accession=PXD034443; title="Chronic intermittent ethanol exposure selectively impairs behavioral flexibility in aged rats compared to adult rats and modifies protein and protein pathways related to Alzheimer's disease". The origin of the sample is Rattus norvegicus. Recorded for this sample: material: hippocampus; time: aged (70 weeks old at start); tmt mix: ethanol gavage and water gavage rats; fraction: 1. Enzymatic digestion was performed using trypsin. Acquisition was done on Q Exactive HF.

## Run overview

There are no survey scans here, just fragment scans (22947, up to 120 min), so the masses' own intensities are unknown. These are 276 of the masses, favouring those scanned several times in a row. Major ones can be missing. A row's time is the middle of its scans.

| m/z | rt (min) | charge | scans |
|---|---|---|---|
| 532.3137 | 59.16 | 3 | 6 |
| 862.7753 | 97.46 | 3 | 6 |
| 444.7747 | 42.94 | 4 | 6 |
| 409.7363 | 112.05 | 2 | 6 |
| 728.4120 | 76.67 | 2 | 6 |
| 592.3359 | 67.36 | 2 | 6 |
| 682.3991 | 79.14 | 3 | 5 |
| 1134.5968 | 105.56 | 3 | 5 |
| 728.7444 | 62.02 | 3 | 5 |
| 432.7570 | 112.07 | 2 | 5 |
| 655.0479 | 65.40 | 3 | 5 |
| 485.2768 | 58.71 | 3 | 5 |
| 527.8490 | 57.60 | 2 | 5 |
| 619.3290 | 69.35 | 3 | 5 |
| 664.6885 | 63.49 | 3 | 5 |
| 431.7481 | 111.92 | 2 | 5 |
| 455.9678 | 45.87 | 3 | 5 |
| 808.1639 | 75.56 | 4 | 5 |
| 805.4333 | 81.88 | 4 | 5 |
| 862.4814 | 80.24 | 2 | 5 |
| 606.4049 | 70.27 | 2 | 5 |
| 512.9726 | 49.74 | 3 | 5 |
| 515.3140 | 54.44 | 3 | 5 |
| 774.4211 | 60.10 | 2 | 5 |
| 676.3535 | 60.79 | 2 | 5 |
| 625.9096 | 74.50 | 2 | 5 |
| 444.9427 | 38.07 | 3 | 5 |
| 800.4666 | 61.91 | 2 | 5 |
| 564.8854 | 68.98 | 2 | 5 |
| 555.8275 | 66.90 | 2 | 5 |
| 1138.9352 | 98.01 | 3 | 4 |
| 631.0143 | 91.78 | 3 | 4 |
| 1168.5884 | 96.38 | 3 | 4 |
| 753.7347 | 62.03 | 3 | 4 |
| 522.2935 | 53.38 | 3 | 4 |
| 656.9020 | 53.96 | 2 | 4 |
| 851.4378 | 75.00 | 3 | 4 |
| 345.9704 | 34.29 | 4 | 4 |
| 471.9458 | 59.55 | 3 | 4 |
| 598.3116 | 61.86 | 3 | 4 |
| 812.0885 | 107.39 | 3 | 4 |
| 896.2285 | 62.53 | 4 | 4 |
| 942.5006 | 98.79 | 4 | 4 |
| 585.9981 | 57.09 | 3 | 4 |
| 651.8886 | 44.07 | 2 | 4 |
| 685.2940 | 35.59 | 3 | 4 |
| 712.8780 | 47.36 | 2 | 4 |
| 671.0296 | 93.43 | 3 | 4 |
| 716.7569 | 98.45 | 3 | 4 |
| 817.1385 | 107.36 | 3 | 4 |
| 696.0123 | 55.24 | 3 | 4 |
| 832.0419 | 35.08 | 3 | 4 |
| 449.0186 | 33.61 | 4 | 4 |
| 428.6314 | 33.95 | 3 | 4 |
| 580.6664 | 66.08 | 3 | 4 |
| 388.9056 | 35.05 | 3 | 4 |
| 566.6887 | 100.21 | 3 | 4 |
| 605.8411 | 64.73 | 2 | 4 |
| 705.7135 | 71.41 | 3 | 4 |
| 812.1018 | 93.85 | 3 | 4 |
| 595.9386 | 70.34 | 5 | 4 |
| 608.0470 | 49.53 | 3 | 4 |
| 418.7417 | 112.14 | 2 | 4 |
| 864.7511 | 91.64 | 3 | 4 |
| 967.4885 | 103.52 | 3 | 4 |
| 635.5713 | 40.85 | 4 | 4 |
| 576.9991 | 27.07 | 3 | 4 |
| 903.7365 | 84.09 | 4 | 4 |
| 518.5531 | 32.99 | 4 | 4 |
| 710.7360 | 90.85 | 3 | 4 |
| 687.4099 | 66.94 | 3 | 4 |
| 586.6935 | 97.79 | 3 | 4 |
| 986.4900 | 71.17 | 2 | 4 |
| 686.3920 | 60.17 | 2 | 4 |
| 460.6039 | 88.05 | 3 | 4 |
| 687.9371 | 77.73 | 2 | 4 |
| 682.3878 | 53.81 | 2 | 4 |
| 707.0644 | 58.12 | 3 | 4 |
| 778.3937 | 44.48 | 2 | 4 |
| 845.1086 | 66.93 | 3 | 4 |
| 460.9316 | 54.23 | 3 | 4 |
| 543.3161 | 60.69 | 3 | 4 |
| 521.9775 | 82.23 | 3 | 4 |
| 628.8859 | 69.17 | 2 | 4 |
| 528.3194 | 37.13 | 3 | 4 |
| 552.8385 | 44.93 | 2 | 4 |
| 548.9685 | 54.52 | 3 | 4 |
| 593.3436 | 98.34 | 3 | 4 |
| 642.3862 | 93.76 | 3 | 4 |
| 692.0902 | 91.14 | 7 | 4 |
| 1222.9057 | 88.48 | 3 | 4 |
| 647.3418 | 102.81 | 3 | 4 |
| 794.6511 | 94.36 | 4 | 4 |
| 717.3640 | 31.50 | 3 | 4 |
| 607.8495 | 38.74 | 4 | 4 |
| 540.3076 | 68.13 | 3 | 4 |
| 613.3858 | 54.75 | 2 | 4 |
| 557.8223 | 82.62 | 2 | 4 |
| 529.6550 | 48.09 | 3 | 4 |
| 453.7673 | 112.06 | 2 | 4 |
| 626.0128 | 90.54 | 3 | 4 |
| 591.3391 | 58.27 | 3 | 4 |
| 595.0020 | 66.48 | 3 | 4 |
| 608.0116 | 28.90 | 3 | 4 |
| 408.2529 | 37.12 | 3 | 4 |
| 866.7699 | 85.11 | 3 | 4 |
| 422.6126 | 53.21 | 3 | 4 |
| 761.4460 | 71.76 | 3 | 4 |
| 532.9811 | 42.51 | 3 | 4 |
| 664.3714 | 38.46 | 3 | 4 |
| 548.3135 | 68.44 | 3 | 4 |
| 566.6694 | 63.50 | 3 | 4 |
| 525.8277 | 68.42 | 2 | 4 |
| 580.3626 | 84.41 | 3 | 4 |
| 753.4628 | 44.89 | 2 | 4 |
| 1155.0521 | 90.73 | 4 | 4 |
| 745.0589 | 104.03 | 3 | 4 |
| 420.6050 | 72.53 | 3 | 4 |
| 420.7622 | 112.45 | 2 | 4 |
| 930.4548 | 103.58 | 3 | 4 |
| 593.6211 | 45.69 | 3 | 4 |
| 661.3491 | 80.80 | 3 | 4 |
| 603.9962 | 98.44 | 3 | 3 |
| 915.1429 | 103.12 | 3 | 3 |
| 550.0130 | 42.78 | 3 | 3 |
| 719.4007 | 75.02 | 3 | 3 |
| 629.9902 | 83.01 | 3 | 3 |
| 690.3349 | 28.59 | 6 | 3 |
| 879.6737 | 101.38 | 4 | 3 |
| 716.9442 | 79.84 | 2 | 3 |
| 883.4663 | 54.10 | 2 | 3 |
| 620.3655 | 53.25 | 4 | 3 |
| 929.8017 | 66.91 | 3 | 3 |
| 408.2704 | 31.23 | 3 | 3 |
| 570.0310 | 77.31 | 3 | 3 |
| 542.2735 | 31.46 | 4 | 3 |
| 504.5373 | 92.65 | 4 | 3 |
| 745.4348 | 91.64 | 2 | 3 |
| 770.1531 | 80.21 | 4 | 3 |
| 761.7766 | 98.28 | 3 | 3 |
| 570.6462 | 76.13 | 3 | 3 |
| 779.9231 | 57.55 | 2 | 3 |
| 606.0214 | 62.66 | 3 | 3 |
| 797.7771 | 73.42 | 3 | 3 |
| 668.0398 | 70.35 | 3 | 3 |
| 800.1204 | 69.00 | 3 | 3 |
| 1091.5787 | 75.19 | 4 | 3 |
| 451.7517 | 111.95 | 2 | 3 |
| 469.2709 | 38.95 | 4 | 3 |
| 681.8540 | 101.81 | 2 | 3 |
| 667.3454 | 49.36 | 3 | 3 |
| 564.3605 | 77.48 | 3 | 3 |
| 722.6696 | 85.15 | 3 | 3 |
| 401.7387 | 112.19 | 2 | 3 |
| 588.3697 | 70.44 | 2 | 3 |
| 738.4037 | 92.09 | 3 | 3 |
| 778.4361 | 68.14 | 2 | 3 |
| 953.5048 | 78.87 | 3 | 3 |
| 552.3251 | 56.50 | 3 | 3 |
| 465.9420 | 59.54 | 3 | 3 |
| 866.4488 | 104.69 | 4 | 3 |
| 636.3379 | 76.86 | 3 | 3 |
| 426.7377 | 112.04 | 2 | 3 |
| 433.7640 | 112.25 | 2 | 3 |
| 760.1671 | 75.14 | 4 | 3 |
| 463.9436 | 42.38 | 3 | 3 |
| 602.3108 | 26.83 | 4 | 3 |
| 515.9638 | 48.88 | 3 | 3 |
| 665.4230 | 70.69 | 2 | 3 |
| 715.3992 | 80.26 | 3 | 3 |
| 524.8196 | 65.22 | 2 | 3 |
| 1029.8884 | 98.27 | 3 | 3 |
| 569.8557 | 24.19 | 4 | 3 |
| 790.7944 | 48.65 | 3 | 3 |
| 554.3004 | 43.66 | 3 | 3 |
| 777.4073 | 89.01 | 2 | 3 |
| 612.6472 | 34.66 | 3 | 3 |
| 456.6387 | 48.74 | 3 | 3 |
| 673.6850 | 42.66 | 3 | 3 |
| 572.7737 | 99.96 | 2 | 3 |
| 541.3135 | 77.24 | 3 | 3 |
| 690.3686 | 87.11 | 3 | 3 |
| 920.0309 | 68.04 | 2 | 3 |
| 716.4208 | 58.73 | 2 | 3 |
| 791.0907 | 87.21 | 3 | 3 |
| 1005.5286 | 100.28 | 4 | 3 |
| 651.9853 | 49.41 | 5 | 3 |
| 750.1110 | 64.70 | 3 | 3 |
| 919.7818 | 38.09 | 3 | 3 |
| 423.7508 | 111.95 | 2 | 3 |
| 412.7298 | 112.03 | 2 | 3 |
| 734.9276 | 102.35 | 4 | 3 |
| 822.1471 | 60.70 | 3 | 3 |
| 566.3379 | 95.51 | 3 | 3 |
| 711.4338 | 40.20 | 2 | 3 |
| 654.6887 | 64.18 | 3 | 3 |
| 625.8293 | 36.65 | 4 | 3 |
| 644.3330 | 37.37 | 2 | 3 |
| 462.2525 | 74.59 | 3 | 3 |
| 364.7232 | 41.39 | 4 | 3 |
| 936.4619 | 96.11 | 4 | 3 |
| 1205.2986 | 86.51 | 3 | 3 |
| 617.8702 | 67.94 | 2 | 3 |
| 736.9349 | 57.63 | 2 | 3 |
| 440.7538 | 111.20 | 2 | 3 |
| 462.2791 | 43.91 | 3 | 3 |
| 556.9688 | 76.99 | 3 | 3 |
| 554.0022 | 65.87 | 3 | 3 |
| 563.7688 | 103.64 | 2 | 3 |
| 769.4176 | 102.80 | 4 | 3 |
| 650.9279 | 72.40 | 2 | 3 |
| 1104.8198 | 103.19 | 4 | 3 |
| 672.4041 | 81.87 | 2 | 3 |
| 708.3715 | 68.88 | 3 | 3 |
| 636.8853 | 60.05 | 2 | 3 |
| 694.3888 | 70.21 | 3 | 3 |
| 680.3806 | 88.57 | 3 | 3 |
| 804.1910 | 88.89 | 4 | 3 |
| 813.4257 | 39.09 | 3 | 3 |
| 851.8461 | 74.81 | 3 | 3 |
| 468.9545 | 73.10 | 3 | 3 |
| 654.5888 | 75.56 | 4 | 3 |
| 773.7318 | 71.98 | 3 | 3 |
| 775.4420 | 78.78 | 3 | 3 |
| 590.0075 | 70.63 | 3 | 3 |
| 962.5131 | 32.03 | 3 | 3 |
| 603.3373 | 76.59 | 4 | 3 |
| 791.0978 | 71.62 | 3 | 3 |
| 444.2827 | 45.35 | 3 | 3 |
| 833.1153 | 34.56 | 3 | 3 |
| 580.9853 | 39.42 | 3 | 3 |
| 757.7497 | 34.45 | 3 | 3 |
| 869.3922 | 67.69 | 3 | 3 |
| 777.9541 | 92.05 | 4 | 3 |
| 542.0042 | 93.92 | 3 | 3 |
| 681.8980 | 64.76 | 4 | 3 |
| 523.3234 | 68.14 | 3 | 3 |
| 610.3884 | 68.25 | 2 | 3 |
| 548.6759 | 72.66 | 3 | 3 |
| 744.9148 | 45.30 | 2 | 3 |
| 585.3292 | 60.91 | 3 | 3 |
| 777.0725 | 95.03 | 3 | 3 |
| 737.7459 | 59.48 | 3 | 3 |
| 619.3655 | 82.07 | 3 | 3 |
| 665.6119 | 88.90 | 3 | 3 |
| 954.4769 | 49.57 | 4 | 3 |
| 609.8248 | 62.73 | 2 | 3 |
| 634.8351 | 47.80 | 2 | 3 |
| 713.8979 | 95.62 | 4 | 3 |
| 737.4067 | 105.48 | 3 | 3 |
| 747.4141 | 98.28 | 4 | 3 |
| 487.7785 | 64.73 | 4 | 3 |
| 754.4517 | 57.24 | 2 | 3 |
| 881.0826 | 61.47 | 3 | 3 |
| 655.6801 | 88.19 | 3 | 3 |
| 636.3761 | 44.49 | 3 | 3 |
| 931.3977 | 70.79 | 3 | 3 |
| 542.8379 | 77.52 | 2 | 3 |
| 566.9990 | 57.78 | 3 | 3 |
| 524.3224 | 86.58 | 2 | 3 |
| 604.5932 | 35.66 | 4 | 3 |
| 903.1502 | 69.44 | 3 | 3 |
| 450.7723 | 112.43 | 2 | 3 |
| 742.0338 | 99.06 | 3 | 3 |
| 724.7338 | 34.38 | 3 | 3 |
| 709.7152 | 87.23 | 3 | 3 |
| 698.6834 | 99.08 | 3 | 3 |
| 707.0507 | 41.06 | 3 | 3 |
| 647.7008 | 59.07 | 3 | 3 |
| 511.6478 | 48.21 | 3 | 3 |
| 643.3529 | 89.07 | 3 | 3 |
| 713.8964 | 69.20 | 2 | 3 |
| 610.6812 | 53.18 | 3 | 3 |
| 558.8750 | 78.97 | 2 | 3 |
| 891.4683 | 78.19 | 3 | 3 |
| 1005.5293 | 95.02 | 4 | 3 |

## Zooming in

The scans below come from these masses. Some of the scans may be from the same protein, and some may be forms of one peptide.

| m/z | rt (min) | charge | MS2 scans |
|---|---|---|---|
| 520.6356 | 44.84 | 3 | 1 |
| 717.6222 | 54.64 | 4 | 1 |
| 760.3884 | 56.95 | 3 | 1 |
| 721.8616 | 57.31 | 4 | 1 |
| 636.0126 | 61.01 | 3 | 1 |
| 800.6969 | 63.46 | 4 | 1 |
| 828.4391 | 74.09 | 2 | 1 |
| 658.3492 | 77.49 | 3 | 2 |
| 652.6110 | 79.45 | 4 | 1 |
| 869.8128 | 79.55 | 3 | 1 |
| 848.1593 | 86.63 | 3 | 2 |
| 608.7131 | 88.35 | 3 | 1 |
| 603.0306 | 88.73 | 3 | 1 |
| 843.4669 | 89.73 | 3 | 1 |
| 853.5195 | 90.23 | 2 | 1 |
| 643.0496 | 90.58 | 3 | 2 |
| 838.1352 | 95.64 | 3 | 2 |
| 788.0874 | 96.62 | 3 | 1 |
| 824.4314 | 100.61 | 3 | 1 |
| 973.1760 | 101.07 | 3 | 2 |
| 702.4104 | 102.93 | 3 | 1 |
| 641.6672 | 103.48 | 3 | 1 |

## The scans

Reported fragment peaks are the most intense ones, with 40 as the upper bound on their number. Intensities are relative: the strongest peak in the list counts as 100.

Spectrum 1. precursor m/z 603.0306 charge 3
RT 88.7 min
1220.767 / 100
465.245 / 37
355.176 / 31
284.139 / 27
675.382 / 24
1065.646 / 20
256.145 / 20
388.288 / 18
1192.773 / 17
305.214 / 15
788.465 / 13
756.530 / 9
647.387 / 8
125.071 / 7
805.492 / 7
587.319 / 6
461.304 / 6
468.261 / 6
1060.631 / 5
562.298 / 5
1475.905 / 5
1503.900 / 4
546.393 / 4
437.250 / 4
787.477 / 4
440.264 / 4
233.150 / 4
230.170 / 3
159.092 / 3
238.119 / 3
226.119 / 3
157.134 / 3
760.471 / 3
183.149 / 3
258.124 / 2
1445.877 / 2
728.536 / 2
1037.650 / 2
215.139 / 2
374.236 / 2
Putative peptide: (tmtpro)-C(cam)PLLK(tmtpro)PWALT
Match confidence: 99%
Source protein: Fructose-bisphosphate aldolase A (Aldoa, P05065)
Fragment assignments:
- b5, 1220.767
- b1, 465.245
- internal PWA, 355.176
- internal PW, 284.139
- b3, 675.382
- internal PW-CO, 256.145
- a5, 1192.773
- tag ion, 305.214
- b4, 788.465
- internal PLLK(tmtpro), 756.530
- a3, 647.387
- y5, 587.319
- internal PWAL, 468.261
- b2, 562.298
- a7, 1475.905
- b7, 1503.900
- internal LK(tmtpro), 546.393
- a1, 437.250
- internal K(tmtpro)PWA, 787.477
- y2, 233.150
- imm. W, 159.092
- a4, 760.471
- internal WA, 258.124
- y2-H2O, 215.139

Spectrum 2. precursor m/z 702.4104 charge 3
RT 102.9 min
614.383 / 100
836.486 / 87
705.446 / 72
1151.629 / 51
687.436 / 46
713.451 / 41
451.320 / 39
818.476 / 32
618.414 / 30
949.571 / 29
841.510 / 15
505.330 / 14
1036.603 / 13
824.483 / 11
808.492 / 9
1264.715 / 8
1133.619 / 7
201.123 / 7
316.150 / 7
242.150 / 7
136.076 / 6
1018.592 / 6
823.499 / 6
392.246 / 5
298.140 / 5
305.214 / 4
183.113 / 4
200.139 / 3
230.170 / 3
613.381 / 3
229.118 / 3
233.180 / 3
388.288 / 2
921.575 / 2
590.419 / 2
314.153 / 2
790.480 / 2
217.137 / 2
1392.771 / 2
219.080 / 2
Putative peptide: (tmtpro)-SLLSMLSDLQVYK(tmtpro)
Match confidence: 99%
Source protein: Cullin-4A (Cul4a, B2RYJ3)
Fragment assignments:
- y2, 614.383
- b5, 836.486
- b4, 705.446
- b8, 1151.629
- b4-H2O, 687.436
- y3, 713.451
- y1, 451.320
- b5-H2O, 818.476
- b3, 618.414
- b6, 949.571
- y4, 841.510
- b2, 505.330
- b7, 1036.603
- y4-NH3, 824.483
- a5, 808.492
- b9, 1264.715
- b8-H2O, 1133.619
- internal LS, 201.123
- internal LSD, 316.150
- internal LQ, 242.150
- imm. Y, 136.076
- b7-H2O, 1018.592
- y4-H2O, 823.499
- b1, 392.246
- internal LSD-H2O, 298.140
- tag ion, 305.214
- internal LS-H2O, 183.113
- internal DL, 229.118
- a6, 921.575
- a3, 590.419
- b10, 1392.771
- internal SM, 219.080

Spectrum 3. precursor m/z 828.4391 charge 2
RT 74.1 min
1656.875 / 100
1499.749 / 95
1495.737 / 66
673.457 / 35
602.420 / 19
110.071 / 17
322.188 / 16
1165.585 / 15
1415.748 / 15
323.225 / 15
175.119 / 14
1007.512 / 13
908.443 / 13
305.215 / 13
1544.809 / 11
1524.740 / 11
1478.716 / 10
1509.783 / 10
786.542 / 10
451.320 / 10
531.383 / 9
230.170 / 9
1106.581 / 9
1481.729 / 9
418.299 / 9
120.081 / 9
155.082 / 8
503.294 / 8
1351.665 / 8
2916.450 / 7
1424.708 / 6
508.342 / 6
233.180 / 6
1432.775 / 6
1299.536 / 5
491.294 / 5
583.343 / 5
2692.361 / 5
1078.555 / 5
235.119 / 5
Putative peptide: (tmtpro)-WSSENVVVEFR
Match confidence: 99%
Source protein: WD repeat domain 59 (Wdr59, A0A8I6G9F8)
Fragment assignments:
- y2, 322.188
- y10, 1165.585
- y1, 175.119
- b6, 1007.512
- b5, 908.443
- tag ion, 305.215
- b7, 1106.581
- imm. F, 120.081
- b1, 491.294
- y9, 1078.555

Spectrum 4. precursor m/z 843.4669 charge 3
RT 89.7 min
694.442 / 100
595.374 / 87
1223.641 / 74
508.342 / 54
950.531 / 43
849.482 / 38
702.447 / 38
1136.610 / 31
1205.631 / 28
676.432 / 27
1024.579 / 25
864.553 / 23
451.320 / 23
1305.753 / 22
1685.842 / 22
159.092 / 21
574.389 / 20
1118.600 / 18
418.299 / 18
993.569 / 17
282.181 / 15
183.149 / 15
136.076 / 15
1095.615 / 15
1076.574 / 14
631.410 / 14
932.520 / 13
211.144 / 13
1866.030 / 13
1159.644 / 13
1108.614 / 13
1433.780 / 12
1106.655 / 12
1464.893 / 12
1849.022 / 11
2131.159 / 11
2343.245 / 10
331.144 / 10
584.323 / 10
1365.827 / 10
Putative peptide: (tmtpro)-IGVGAM(ox)TWSPLAC(cam)GIVSGK(tmtpro)
Match confidence: 99%
Source protein: Voltage-gated potassium channel subunit beta-2 (Kcnab2, P62483)
Fragment assignments:
- y4, 694.442
- y3, 595.374
- b9, 1223.641
- y2, 508.342
- b7, 950.531
- b6, 849.482
- b5, 702.447
- b8, 1136.610
- b9-H2O, 1205.631
- y4-H2O, 676.432
- y7, 1024.579
- y6, 864.553
- y1, 451.320
- y10, 1305.753
- imm. W, 159.092
- b3, 574.389
- b8-H2O, 1118.600
- b1, 418.299
- internal PLA, 282.181
- internal PL-CO, 183.149
- y8, 1095.615
- b4, 631.410
- b7-H2O, 932.520
- internal PL, 211.144
- b9-CH4SO, 1159.644
- a8, 1108.614
- b11, 1433.780
- internal C(cam)GI, 331.144

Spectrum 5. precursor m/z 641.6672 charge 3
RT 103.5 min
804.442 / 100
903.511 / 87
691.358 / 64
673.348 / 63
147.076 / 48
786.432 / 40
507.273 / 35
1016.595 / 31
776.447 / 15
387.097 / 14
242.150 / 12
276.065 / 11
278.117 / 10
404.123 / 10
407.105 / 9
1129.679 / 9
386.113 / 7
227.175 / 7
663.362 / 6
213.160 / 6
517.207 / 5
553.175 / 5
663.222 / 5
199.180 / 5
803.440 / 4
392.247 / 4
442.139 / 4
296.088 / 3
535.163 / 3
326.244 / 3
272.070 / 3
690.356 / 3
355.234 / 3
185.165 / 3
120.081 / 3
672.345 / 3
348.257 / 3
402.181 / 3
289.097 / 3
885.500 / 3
Putative peptide: (tmtpro)-SDPSIVLLLQC(cam)DMQ
Match confidence: 99%
Source protein: Hippocalcin-like protein 4 (Hpcal4, P35332)
Fragment assignments:
- b5, 804.442
- b6, 903.511
- b4, 691.358
- b4-H2O, 673.348
- y1, 147.076
- b5-H2O, 786.432
- b2, 507.273
- b7, 1016.595
- a5, 776.447
- internal LQ, 242.150
- internal C(cam)D, 276.065
- y2, 278.117
- internal QC(cam)D, 404.123
- internal C(cam)DM, 407.105
- b8, 1129.679
- internal LL, 227.175
- a4, 663.362
- internal IV, 213.160
- internal LQC(cam)D, 517.207
- y4, 553.175
- y5-H2O, 663.222
- internal LL-CO, 199.180
- b1, 392.247
- y4-H2O, 535.163
- internal IVL, 326.244
- internal LLQ, 355.234
- internal IV-CO, 185.165
- internal LQC(cam), 402.181
- internal QC(cam), 289.097
- b6-H2O, 885.500

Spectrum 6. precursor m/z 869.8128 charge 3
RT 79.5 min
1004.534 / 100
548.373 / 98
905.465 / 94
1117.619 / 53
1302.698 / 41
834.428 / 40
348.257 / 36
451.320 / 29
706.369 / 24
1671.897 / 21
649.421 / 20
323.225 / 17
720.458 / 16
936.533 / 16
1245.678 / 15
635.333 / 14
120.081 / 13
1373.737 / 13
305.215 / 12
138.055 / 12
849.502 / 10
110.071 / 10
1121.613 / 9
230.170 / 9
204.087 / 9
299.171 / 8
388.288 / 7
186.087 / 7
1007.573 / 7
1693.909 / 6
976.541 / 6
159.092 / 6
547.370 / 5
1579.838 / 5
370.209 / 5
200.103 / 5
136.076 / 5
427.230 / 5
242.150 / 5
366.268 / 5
Putative peptide: (tmtpro)-NSEAQAVIQGALNASEATPK(tmtpro)
Match confidence: 99%
Source protein: Neuron navigator 1 (Nav1, D4A5I4)
Fragment assignments:
- b7, 1004.534
- y2, 548.373
- b6, 905.465
- b8, 1117.619
- b10, 1302.698
- b5, 834.428
- y1, 451.320
- b4, 706.369
- b14, 1671.897
- y3, 649.421
- y4, 720.458
- y6, 936.533
- b9, 1245.678
- b3, 635.333
- b11, 1373.737
- tag ion, 305.215
- y5, 849.502
- y8, 1121.613
- internal QAV, 299.171
- internal QG, 186.087
- y7, 1007.573
- a7, 976.541
- internal AQAV, 370.209
- internal AQ, 200.103
- internal IQ, 242.150

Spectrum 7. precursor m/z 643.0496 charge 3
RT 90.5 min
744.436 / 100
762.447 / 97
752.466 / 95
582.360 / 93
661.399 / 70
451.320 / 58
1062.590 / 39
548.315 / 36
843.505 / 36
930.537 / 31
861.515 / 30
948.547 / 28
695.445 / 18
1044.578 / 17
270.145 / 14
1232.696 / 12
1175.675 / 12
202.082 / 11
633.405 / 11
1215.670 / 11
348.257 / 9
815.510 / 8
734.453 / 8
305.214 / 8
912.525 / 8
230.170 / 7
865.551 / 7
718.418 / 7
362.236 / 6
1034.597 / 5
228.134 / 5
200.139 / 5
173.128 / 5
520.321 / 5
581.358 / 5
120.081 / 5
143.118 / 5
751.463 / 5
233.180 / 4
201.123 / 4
Putative peptide: (tmtpro)-GWLTVSNIGIMK(tmtpro)
Match confidence: 99%
Source protein: Dynamin-3 (Dnm3, Q08877)
Fragment assignments:
- b4-H2O, 744.436
- b4, 762.447
- y4, 752.466
- y2, 582.360
- b3, 661.399
- y1, 451.320
- b7, 1062.590
- b2, 548.315
- b5-H2O, 843.505
- b6-H2O, 930.537
- b5, 861.515
- b6, 948.547
- y3, 695.445
- b7-H2O, 1044.578
- b9, 1232.696
- b8, 1175.675
- internal SN, 202.082
- a3, 633.405
- b9-NH3, 1215.670
- y4-H2O, 734.453
- tag ion, 305.214
- y5, 865.551
- b1, 362.236
- a7, 1034.597
- internal NI, 228.134
- internal NI-CO, 200.139
- internal TV-CO, 173.128
- a2, 520.321
- internal TV, 201.123

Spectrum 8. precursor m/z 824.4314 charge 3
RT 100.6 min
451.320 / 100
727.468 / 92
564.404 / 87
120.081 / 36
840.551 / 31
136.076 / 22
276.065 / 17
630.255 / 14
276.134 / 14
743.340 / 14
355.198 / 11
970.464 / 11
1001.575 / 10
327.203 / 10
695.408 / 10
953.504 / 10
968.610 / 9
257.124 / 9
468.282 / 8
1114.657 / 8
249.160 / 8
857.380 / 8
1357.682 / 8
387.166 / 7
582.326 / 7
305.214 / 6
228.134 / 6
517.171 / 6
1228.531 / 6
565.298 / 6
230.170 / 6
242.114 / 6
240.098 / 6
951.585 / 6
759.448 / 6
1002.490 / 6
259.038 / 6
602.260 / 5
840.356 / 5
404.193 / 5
Putative peptide: DC(cam)PSGILNLEEFQQLYIK(tmtpro)
Match confidence: 99%
Source protein: Hippocalcin-like protein 4 (Hpcal4, P35332)
Fragment assignments:
- y1, 451.320
- y3, 727.468
- y2, 564.404
- imm. F, 120.081
- y4, 840.551
- imm. Y, 136.076
- b2, 276.065
- b6, 630.255
- internal FQ, 276.134
- b7, 743.340
- internal PSGI, 355.198
- b9, 970.464
- y5, 968.610
- internal QQ, 257.124
- internal PSGIL, 468.282
- b8, 857.380
- internal PSGILN, 582.326
- tag ion, 305.214
- internal LN, 228.134
- b5, 517.171
- internal PSG, 242.114
- y5-NH3, 951.585
- a6, 602.260
- b8-NH3, 840.356
- internal FQQ, 404.193

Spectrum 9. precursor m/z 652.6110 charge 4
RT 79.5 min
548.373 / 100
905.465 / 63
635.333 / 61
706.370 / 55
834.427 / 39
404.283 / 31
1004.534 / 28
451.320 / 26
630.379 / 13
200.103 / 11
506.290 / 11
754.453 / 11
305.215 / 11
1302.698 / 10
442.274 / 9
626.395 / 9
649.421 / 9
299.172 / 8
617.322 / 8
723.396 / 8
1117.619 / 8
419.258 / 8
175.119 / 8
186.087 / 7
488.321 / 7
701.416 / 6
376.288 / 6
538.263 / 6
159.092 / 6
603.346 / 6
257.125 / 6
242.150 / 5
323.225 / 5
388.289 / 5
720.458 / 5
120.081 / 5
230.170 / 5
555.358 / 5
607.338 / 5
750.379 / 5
Same neutral mass as scan 6, at another charge and at about the same time. Recurring here: scan 6's b6, b7, b8, b10, y1, y2, y3 and y4.
Putative peptide: (tmtpro)-NSEAQAVIQGALNASEATPK(tmtpro)
Match confidence: 99%
Source protein: Neuron navigator 1 (Nav1, D4A5I4)
Fragment assignments:
- y2, 548.373
- b6, 905.465
- b3, 635.333
- b4, 706.370
- b5, 834.427
- b7, 1004.534
- y1, 451.320
- internal AQ, 200.103
- b2, 506.290
- tag ion, 305.215
- b10, 1302.698
- y3, 649.421
- internal QAV, 299.172
- b3-H2O, 617.322
- b8, 1117.619
- b1, 419.258
- internal QG, 186.087
- internal QGA, 257.125
- internal IQ, 242.150
- y4, 720.458
- a3, 607.338

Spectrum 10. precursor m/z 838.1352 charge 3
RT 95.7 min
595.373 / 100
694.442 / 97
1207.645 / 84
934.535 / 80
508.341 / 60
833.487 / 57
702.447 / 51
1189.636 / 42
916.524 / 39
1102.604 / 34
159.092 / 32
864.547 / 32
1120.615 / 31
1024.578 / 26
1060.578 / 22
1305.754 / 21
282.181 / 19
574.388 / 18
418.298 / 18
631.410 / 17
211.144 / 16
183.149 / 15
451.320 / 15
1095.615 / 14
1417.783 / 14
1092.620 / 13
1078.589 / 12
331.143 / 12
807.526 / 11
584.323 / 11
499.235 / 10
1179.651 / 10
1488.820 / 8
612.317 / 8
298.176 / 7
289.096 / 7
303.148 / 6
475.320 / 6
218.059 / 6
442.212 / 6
Against scan 4, this peptide measures about 16.00 Da lighter. Shared peaks include that scan's y1, y2, y3, y4, y6, y7, y8 and y10. Moved by the same mass: scan 4's b6 to 833.487, b7 to 934.535, b8 to 1120.615, b9 to 1207.645, b11 to 1417.783.
Putative peptide: (tmtpro)-IGVGAMTWSPLAC(cam)GIVSGK(tmtpro)
Match confidence: 99%
Source protein: Voltage-gated potassium channel subunit beta-2 (Kcnab2, P62483)
Fragment assignments:
- y3, 595.373
- y4, 694.442
- b9, 1207.645
- b7, 934.535
- y2, 508.341
- b6, 833.487
- b5, 702.447
- b9-H2O, 1189.636
- b7-H2O, 916.524
- b8-H2O, 1102.604
- imm. W, 159.092
- y6, 864.547
- b8, 1120.615
- y7, 1024.578
- y10, 1305.754
- internal PLA, 282.181
- b3, 574.388
- b1, 418.298
- b4, 631.410
- internal PL, 211.144
- internal PL-CO, 183.149
- y1, 451.320
- y8, 1095.615
- b11, 1417.783
- a8, 1092.620
- y8-NH3, 1078.589
- internal C(cam)GI, 331.143
- y5, 807.526
- internal PLAC(cam)G, 499.235
- a9, 1179.651
- b12, 1488.820
- internal PLAC(cam)GI, 612.317
- internal SPL, 298.176
- internal AC(cam)G, 289.096
- b2, 475.320
- internal C(cam)G, 218.059
- internal PLAC(cam), 442.212

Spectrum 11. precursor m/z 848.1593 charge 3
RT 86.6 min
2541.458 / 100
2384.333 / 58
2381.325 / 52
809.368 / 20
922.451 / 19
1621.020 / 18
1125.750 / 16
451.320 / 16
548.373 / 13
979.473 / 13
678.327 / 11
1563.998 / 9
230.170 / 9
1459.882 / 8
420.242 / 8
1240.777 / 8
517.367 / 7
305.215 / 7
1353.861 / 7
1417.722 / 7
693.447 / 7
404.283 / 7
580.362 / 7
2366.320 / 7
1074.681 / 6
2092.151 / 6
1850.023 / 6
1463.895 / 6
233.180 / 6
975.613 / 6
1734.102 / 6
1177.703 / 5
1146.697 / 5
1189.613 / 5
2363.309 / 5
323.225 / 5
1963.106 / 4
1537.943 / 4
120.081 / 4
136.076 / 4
Putative peptide: (tmtpro)-DEEMIGPIIDK(tmtpro)LEK(tmtpro)
Match confidence: 99%
Source protein: Obg-like ATPase 1 (Ola1, A0JPJ7)
Fragment assignments:
- b4, 809.368
- b5, 922.451
- y9, 1621.020
- y4, 1125.750
- y1, 451.320
- b6, 979.473
- b3, 678.327
- y8, 1563.998
- b1, 420.242
- y5, 1240.777
- tag ion, 305.215
- y6, 1353.861
- b10, 1417.722
- y3, 693.447
- y2, 580.362
- b13, 2092.151
- b11, 1850.023
- y10, 1734.102
- b8, 1189.613
- b12, 1963.106

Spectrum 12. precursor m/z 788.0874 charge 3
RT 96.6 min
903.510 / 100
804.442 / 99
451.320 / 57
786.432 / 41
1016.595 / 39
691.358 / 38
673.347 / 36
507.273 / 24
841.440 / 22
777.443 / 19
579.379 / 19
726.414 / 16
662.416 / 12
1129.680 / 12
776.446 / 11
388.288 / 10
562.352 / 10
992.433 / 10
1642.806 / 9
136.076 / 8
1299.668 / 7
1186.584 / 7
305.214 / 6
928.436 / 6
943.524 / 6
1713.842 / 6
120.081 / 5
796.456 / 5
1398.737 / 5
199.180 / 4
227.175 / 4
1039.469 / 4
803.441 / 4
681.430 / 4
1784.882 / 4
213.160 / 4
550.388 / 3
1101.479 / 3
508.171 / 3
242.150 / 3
Against scan 5, this peptide measures about 439.26 Da heavier. Shared peaks include scan 5's b2, b4, b5, b6, b7 and b8. Shifted by that mass: scan 5's y4 to 992.433 (y5 here).
Putative peptide: (tmtpro)-SDPSIVLLLQC(triox)DM(ox)QK(tmtpro)
Match confidence: 90%
Source protein: Hippocalcin-like protein 4 (Hpcal4, P35332)
Fragment assignments:
- b6, 903.510
- b5, 804.442
- y1, 451.320
- b5-H2O, 786.432
- b7, 1016.595
- b4, 691.358
- b4-H2O, 673.347
- b2, 507.273
- y4, 841.440
- y4-CH4SO, 777.443
- y2, 579.379
- y3, 726.414
- y3-CH4SO, 662.416
- b8, 1129.680
- a5, 776.446
- y2-NH3, 562.352
- y5, 992.433
- tag ion, 305.214
- y5-CH4SO, 928.436
- internal LL-CO, 199.180
- internal LL, 227.175
- internal IV, 213.160
- internal LQC(triox)D, 508.171
- internal LQ, 242.150

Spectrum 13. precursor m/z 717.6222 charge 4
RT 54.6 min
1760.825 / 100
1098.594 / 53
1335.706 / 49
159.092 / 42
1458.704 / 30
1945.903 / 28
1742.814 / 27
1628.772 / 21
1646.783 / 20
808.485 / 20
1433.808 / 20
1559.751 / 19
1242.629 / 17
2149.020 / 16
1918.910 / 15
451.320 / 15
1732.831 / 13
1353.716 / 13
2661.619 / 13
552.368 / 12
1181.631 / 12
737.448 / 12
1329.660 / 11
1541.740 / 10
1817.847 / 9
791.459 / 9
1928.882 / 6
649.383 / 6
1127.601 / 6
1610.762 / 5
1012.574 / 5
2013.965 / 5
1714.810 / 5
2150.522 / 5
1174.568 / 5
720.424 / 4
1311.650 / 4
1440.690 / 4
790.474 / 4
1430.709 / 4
Putative peptide: (tmtpro)-K(tmtpro)C(cam)DDDSETSNWIAANTK(tmtpro)
Match confidence: 99%
Source protein: RBR-type E3 ubiquitin transferase (Arih1, A0A8I5ZSJ6)
Fragment assignments:
- b10, 1760.825
- imm. W, 159.092
- b7, 1458.704
- b10-H2O, 1742.814
- b9-H2O, 1628.772
- b9, 1646.783
- y5, 808.485
- b8, 1559.751
- b5, 1242.629
- y1, 451.320
- a10, 1732.831
- y2, 552.368
- y4, 737.448
- b6, 1329.660
- b8-H2O, 1541.740
- y5-NH3, 791.459
- b11-H2O, 1928.882
- y3-NH3, 649.383
- b4, 1127.601
- b3, 1012.574
- y4-NH3, 720.424
- b6-H2O, 1311.650
- b7-H2O, 1440.690
- y5-H2O, 790.474
- a7, 1430.709

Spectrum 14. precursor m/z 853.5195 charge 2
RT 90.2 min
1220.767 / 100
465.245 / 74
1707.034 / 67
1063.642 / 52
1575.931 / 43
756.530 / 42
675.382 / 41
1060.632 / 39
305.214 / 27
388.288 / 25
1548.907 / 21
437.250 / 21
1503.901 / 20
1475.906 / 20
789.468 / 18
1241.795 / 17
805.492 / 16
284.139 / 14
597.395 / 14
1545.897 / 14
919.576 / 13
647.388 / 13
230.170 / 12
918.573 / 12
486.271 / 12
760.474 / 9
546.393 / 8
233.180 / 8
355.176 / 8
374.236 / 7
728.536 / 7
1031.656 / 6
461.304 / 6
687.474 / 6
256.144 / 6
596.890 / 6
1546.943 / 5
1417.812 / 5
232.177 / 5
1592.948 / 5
Against scan 1, the neutral mass is about 101.05 Da lighter. The peaks in common include scan 1's b1, b3, b5 and b7. Shifted by that mass: scan 1's y5 to 486.271 (y4 here).
Putative peptide: (tmtpro)-C(cam)PLLK(tmtpro)PWAL
Match confidence: 99%
Source protein: Fructose-bisphosphate aldolase A (Aldoa, P05065)
Fragment assignments:
- b5, 1220.767
- b1, 465.245
- internal PLLK(tmtpro), 756.530
- b3, 675.382
- tag ion, 305.214
- a1, 437.250
- b7, 1503.901
- a7, 1475.906
- y8, 1241.795
- y5 13C, 919.576
- a3, 647.388
- y5, 918.573
- y4, 486.271
- internal PWA, 355.176
- y6, 1031.656

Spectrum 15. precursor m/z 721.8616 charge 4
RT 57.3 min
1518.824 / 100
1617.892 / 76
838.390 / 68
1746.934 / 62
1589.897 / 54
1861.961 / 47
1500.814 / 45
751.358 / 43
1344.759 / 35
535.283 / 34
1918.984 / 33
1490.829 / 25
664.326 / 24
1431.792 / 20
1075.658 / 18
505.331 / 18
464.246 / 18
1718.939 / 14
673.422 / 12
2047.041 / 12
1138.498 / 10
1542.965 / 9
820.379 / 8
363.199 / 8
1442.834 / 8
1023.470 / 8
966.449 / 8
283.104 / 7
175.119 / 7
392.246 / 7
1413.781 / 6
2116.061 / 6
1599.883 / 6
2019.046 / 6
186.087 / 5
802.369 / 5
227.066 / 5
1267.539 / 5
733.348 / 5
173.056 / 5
Putative peptide: (tmtpro)-SLPAVFRPGDSSVEDGQSSEATTSR
Match confidence: 99%
Source protein: Small G protein signaling modulator 1 (Sgsm1, A0A8I6A6E1)
Fragment assignments:
- b12, 1518.824
- b13, 1617.892
- y8, 838.390
- b14, 1746.934
- a13, 1589.897
- b15, 1861.961
- b12-H2O, 1500.814
- y7, 751.358
- b10, 1344.759
- y5, 535.283
- b16, 1918.984
- a12, 1490.829
- y6, 664.326
- b11, 1431.792
- b7, 1075.658
- b2, 505.331
- y4, 464.246
- a14, 1718.939
- b4, 673.422
- b17, 2047.041
- y11, 1138.498
- y8-H2O, 820.379
- y3, 363.199
- y10, 1023.470
- y9, 966.449
- y1, 175.119
- b1, 392.246
- b11-H2O, 1413.781
- b18-H2O, 2116.061
- b13-H2O, 1599.883
- a17, 2019.046
- internal GQ, 186.087
- y12, 1267.539
- y7-H2O, 733.348
- internal GD, 173.056

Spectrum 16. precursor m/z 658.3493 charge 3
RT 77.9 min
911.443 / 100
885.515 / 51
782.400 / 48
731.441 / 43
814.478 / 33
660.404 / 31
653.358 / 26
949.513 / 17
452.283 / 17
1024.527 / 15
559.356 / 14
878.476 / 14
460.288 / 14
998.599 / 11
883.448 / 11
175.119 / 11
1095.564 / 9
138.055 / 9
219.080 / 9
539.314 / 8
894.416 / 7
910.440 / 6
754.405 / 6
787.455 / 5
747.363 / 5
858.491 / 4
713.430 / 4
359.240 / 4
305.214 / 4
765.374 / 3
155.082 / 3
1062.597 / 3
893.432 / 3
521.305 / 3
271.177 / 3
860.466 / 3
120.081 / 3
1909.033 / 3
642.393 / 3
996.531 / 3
Putative peptide: (tmtpro)-FSNEEIAM(ox)ATVTALR
Match confidence: 99%
Source protein: Fructose-bisphosphate aldolase A (Aldoa, P05065)
Fragment assignments:
- b5, 911.443
- y9-CH4SO, 885.515
- b4, 782.400
- y7, 731.441
- y8-CH4SO, 814.478
- y6, 660.404
- b3, 653.358
- y9, 949.513
- b1, 452.283
- b6, 1024.527
- y5, 559.356
- y8, 878.476
- y4, 460.288
- y10-CH4SO, 998.599
- a5, 883.448
- y1, 175.119
- b7, 1095.564
- internal AM(ox), 219.080
- b2, 539.314
- b5-NH3, 894.416
- a4, 754.405
- y7-H2O, 713.430
- y3, 359.240
- tag ion, 305.214
- b4-NH3, 765.374
- y10, 1062.597
- b5-H2O, 893.432
- b2-H2O, 521.305
- y2-NH3, 271.177
- y8-H2O, 860.466
- imm. F, 120.081
- y6-H2O, 642.393
- a6, 996.531

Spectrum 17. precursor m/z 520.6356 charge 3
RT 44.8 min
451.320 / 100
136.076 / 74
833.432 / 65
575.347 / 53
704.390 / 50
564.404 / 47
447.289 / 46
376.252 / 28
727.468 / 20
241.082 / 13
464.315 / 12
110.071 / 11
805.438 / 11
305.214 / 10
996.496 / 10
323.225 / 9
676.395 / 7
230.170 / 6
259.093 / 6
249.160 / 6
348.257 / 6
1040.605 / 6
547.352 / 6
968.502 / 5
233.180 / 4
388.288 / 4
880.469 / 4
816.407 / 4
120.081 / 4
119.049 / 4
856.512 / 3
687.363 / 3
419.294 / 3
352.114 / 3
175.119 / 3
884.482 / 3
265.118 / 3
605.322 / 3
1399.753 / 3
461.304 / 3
Putative peptide: (tmtpro)-AAQEEYIK(tmtpro)
Match confidence: 99%
Source protein: Fructose-bisphosphate aldolase A (Aldoa, P05065)
Fragment assignments:
- y1, 451.320
- imm. Y, 136.076
- b5, 833.432
- b3, 575.347
- b4, 704.390
- y2, 564.404
- b2, 447.289
- b1, 376.252
- y3, 727.468
- internal EE-H2O, 241.082
- a5, 805.438
- tag ion, 305.214
- b6, 996.496
- a4, 676.395
- internal EE, 259.093
- a1, 348.257
- a3, 547.352
- a6, 968.502
- b5-NH3, 816.407
- y4, 856.512
- b4-NH3, 687.363
- a2, 419.294

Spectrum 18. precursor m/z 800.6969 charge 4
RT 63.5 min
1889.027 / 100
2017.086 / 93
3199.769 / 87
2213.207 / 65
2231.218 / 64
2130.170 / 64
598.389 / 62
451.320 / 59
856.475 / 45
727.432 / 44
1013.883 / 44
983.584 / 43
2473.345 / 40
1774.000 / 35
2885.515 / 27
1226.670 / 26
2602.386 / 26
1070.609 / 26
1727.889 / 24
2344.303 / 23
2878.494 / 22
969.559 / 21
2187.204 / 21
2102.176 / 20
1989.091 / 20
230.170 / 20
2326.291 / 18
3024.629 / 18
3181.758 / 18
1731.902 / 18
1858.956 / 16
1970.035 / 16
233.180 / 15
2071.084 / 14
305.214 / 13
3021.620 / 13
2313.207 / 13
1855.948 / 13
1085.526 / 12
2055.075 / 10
Putative peptide: (tmtpro)-K(tmtpro)MDQDK(tmtpro)DDQITLEEFK(tmtpro)
Match confidence: 99%
Source protein: Hippocalcin-like protein 4 (Hpcal4, P35332)
Fragment assignments:
- b8, 1889.027
- b9, 2017.086
- parent, 3199.769
- b11-H2O, 2213.207
- b11, 2231.218
- b10, 2130.170
- y2, 598.389
- y1, 451.320
- y4, 856.475
- y3, 727.432
- b3, 983.584
- b13, 2473.345
- b7, 1774.000
- b5, 1226.670
- b14, 2602.386
- y6, 1070.609
- b12, 2344.303
- y5, 969.559
- a10, 2102.176
- a9, 1989.091
- b12-H2O, 2326.291
- tag ion, 305.214

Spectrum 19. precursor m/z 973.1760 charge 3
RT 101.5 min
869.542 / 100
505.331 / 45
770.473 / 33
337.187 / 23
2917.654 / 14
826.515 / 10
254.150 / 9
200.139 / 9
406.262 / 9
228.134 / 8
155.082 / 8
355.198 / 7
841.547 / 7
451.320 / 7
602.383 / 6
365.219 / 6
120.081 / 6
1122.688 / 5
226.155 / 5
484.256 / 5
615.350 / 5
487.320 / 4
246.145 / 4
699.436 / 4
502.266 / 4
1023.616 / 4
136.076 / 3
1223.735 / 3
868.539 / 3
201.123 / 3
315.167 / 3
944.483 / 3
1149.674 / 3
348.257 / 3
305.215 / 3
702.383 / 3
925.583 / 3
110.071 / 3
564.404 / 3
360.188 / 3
Putative peptide: (tmtpro)-TVPPAVPGVTFLSGGQSEEEASINLN
Match confidence: 55%
Alternatives: (tmtpro)-TVPPAVPGVTFLSGGQSEEEASLNLN, 35%
I/L variants: identical fragment masses.
Source protein: Fructose-bisphosphate aldolase A (Aldoa, P05065) (or a close relative)
Fragment assignments under the best match:
- b6, 869.542
- b2, 505.331
- b5, 770.473
- internal VPG, 254.150
- b1, 406.262
- y2-H2O, 228.134
- internal PG, 155.082
- internal PGVT, 355.198
- a6, 841.547
- b3, 602.383
- internal VPPA, 365.219
- imm. F, 120.081
- b9, 1122.688
- internal PGVTFL, 615.350
- b2-H2O, 487.320
- y2, 246.145
- b4, 699.436
- internal PGVTF, 502.266
- b8, 1023.616
- b10, 1223.735
- internal VT, 201.123
- internal SIN, 315.167
- tag ion, 305.215
- y3, 360.188

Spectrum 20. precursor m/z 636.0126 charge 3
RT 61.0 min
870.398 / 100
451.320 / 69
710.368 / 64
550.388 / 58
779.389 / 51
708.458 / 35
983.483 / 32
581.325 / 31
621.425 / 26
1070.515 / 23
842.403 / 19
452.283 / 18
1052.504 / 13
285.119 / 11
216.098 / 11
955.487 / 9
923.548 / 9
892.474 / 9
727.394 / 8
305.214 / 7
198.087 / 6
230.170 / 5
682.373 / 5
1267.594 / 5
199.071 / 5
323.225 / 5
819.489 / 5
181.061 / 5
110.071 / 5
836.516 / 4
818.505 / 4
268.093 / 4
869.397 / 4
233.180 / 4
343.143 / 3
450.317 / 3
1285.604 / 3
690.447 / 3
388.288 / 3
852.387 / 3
Putative peptide: (tmtpro)-FEEC(cam)ISQSAVK(tmtpro)
Match confidence: 99%
Source protein: Mitofusin-2 (Mfn2, Q8R500) (or a close relative)
Fragment assignments:
- b4, 870.398
- y1, 451.320
- b3, 710.368
- y2, 550.388
- y4, 708.458
- b5, 983.483
- b2, 581.325
- y3, 621.425
- b6, 1070.515
- a4, 842.403
- b1, 452.283
- b6-H2O, 1052.504
- internal SQ, 216.098
- a5, 955.487
- y6, 923.548
- tag ion, 305.214
- internal SQ-H2O, 198.087
- a3, 682.373
- b8-H2O, 1267.594
- y5-NH3, 819.489
- y5, 836.516
- y5-H2O, 818.505
- b8, 1285.604
- y4-H2O, 690.447
- b4-H2O, 852.387

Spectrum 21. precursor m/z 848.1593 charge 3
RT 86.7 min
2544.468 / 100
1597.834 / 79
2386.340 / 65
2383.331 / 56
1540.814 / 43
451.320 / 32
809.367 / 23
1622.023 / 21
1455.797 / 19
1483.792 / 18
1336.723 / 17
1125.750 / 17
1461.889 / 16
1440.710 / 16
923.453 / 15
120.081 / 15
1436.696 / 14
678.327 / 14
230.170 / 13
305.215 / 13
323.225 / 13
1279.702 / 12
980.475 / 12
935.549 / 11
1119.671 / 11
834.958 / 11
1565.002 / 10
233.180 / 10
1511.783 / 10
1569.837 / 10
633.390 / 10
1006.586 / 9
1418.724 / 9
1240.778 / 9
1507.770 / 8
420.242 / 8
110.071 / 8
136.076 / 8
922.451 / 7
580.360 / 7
The same precursor as scan 11 and at about the same time. Shared peaks include that scan's b1, b3, b4, b5, y1, y2, y4 and y5.
Putative peptide: (tmtpro)-DEEMIGPIIDK(tmtpro)LEK(tmtpro)
Match confidence: 90%
Source protein: Obg-like ATPase 1 (Ola1, A0JPJ7)
Fragment assignments:
- y1, 451.320
- b4, 809.367
- y4, 1125.750
- b3, 678.327
- tag ion, 305.215
- y5, 1240.778
- b1, 420.242
- b5, 922.451
- y2, 580.360

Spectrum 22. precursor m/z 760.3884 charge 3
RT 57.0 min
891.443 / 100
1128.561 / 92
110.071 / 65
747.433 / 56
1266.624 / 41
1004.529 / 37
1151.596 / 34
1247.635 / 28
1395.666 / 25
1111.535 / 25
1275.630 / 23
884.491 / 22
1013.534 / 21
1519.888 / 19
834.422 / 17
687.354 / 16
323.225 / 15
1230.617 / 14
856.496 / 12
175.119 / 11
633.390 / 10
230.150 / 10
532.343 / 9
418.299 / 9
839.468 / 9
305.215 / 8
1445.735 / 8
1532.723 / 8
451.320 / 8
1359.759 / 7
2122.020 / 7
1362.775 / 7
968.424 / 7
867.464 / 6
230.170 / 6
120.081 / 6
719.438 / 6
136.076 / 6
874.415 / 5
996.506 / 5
Putative peptide: (tmtpro)-INTNHEDFIGFANAQQR
Match confidence: 99%
Source protein: Dynamin-3 (Dnm3, Q08877) (or a close relative)
Fragment assignments:
- y8, 891.443
- b7, 1128.561
- imm. H, 110.071
- b4, 747.433
- y11, 1266.624
- y9, 1004.529
- y10, 1151.596
- a8, 1247.635
- y12, 1395.666
- b7-NH3, 1111.535
- b8, 1275.630
- b5, 884.491
- b6, 1013.534
- y7, 834.422
- y6, 687.354
- a5, 856.496
- y1, 175.119
- b3, 633.390
- b2, 532.343
- b1, 418.299
- tag ion, 305.215
- b10, 1445.735
- y13, 1532.723
- b5-NH3, 867.464
- imm. F, 120.081
- a4, 719.438
- y15++, 874.415
- b6-NH3, 996.506

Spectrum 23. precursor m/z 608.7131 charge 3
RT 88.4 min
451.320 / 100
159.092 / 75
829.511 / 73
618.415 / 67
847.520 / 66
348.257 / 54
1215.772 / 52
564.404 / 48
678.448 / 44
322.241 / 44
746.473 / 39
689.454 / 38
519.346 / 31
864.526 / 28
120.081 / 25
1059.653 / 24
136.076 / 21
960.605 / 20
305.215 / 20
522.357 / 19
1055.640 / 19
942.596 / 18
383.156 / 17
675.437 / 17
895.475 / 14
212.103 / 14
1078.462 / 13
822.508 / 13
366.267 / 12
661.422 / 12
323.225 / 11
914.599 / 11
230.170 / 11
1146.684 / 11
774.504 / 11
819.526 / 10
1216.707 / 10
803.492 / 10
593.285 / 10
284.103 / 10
Putative peptide: (tmtpro)-TLVAGTIWNLK(tmtpro)
Match confidence: 99%
Source protein: HEAT repeat-containing protein 3 (Heatr3, D3ZV81)
Fragment assignments:
- y1, 451.320
- imm. W, 159.092
- b6-H2O, 829.511
- b3, 618.415
- b6, 847.520
- y2, 564.404
- y3, 678.448
- b5, 746.473
- b4, 689.454
- b2, 519.346
- y4, 864.526
- b7, 960.605
- tag ion, 305.215
- b7-H2O, 942.596
- y3-NH3, 661.422
- b8, 1146.684
- a6, 819.526

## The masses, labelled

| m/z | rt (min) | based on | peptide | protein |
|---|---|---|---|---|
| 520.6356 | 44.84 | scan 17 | (tmtpro)-AAQEEYIK(tmtpro) | Aldoa |
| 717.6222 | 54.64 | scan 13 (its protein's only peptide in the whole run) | (tmtpro)-K(tmtpro)C(cam)DDDSETSNWIAANTK(tmtpro) | Arih1 (rests on one peptide) |
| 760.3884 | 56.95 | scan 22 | (tmtpro)-INTNHEDFIGFANAQQR | Dnm3 (or a close relative) |
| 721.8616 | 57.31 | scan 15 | (tmtpro)-SLPAVFRPGDSSVEDGQSSEATTSR | Sgsm1 |
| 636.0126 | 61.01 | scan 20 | (tmtpro)-FEEC(cam)ISQSAVK(tmtpro) | Mfn2 (or a close relative) |
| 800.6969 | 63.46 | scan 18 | (tmtpro)-K(tmtpro)MDQDK(tmtpro)DDQITLEEFK(tmtpro) | Hpcal4 |
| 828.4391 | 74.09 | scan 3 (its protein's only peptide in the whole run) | (tmtpro)-WSSENVVVEFR | Wdr59 (rests on one peptide) |
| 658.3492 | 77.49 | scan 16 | (tmtpro)-FSNEEIAM(ox)ATVTALR | Aldoa |
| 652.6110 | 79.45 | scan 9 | (tmtpro)-NSEAQAVIQGALNASEATPK(tmtpro) | Nav1 |
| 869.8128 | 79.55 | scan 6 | (tmtpro)-NSEAQAVIQGALNASEATPK(tmtpro) | Nav1 |
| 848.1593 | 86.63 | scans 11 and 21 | (tmtpro)-DEEMIGPIIDK(tmtpro)LEK(tmtpro) | Ola1 |
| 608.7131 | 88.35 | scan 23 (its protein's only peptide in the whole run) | (tmtpro)-TLVAGTIWNLK(tmtpro) | Heatr3 (rests on one peptide) |
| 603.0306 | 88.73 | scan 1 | (tmtpro)-C(cam)PLLK(tmtpro)PWALT | Aldoa |
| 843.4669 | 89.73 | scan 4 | (tmtpro)-IGVGAM(ox)TWSPLAC(cam)GIVSGK(tmtpro) | Kcnab2 |
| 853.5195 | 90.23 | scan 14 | (tmtpro)-C(cam)PLLK(tmtpro)PWAL | Aldoa |
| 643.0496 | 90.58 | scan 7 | (tmtpro)-GWLTVSNIGIMK(tmtpro) | Dnm3 |
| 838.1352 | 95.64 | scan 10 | (tmtpro)-IGVGAMTWSPLAC(cam)GIVSGK(tmtpro) | Kcnab2 |
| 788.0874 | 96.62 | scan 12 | (tmtpro)-SDPSIVLLLQC(triox)DM(ox)QK(tmtpro) | Hpcal4 |
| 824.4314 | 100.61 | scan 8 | DC(cam)PSGILNLEEFQQLYIK(tmtpro) | Hpcal4 |
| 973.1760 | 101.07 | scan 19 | (tmtpro)-TVPPAVPGVTFLSGGQSEEEASINLN (I or L uncertain) | Aldoa (or a close relative) |
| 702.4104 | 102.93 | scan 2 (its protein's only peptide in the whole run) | (tmtpro)-SLLSMLSDLQVYK(tmtpro) | Cul4a (rests on one peptide) |
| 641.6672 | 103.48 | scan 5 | (tmtpro)-SDPSIVLLLQC(cam)DMQ | Hpcal4 |

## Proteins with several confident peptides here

- Scans 1, 14, 16, 17 and 19: 5 peptides of Fructose-bisphosphate aldolase A (Aldoa, P05065). These scans cover residues 244-258, 260-285, 290-299 and 323-330 of its 364 residues. 1 of the peptides could also come from a close relative.
- Scans 5, 8, 12 and 18: 4 peptides of Hippocalcin-like protein 4 (Hpcal4, P35332). These scans cover residues 37-54, 157-172 and 177-191 of its 191 residues.
- Scans 7 and 22: 2 peptides of Dynamin-3 (Dnm3, Q08877). These scans cover residues 486-502 and 530-541 of its 869 residues. 1 of the peptides could also come from a close relative.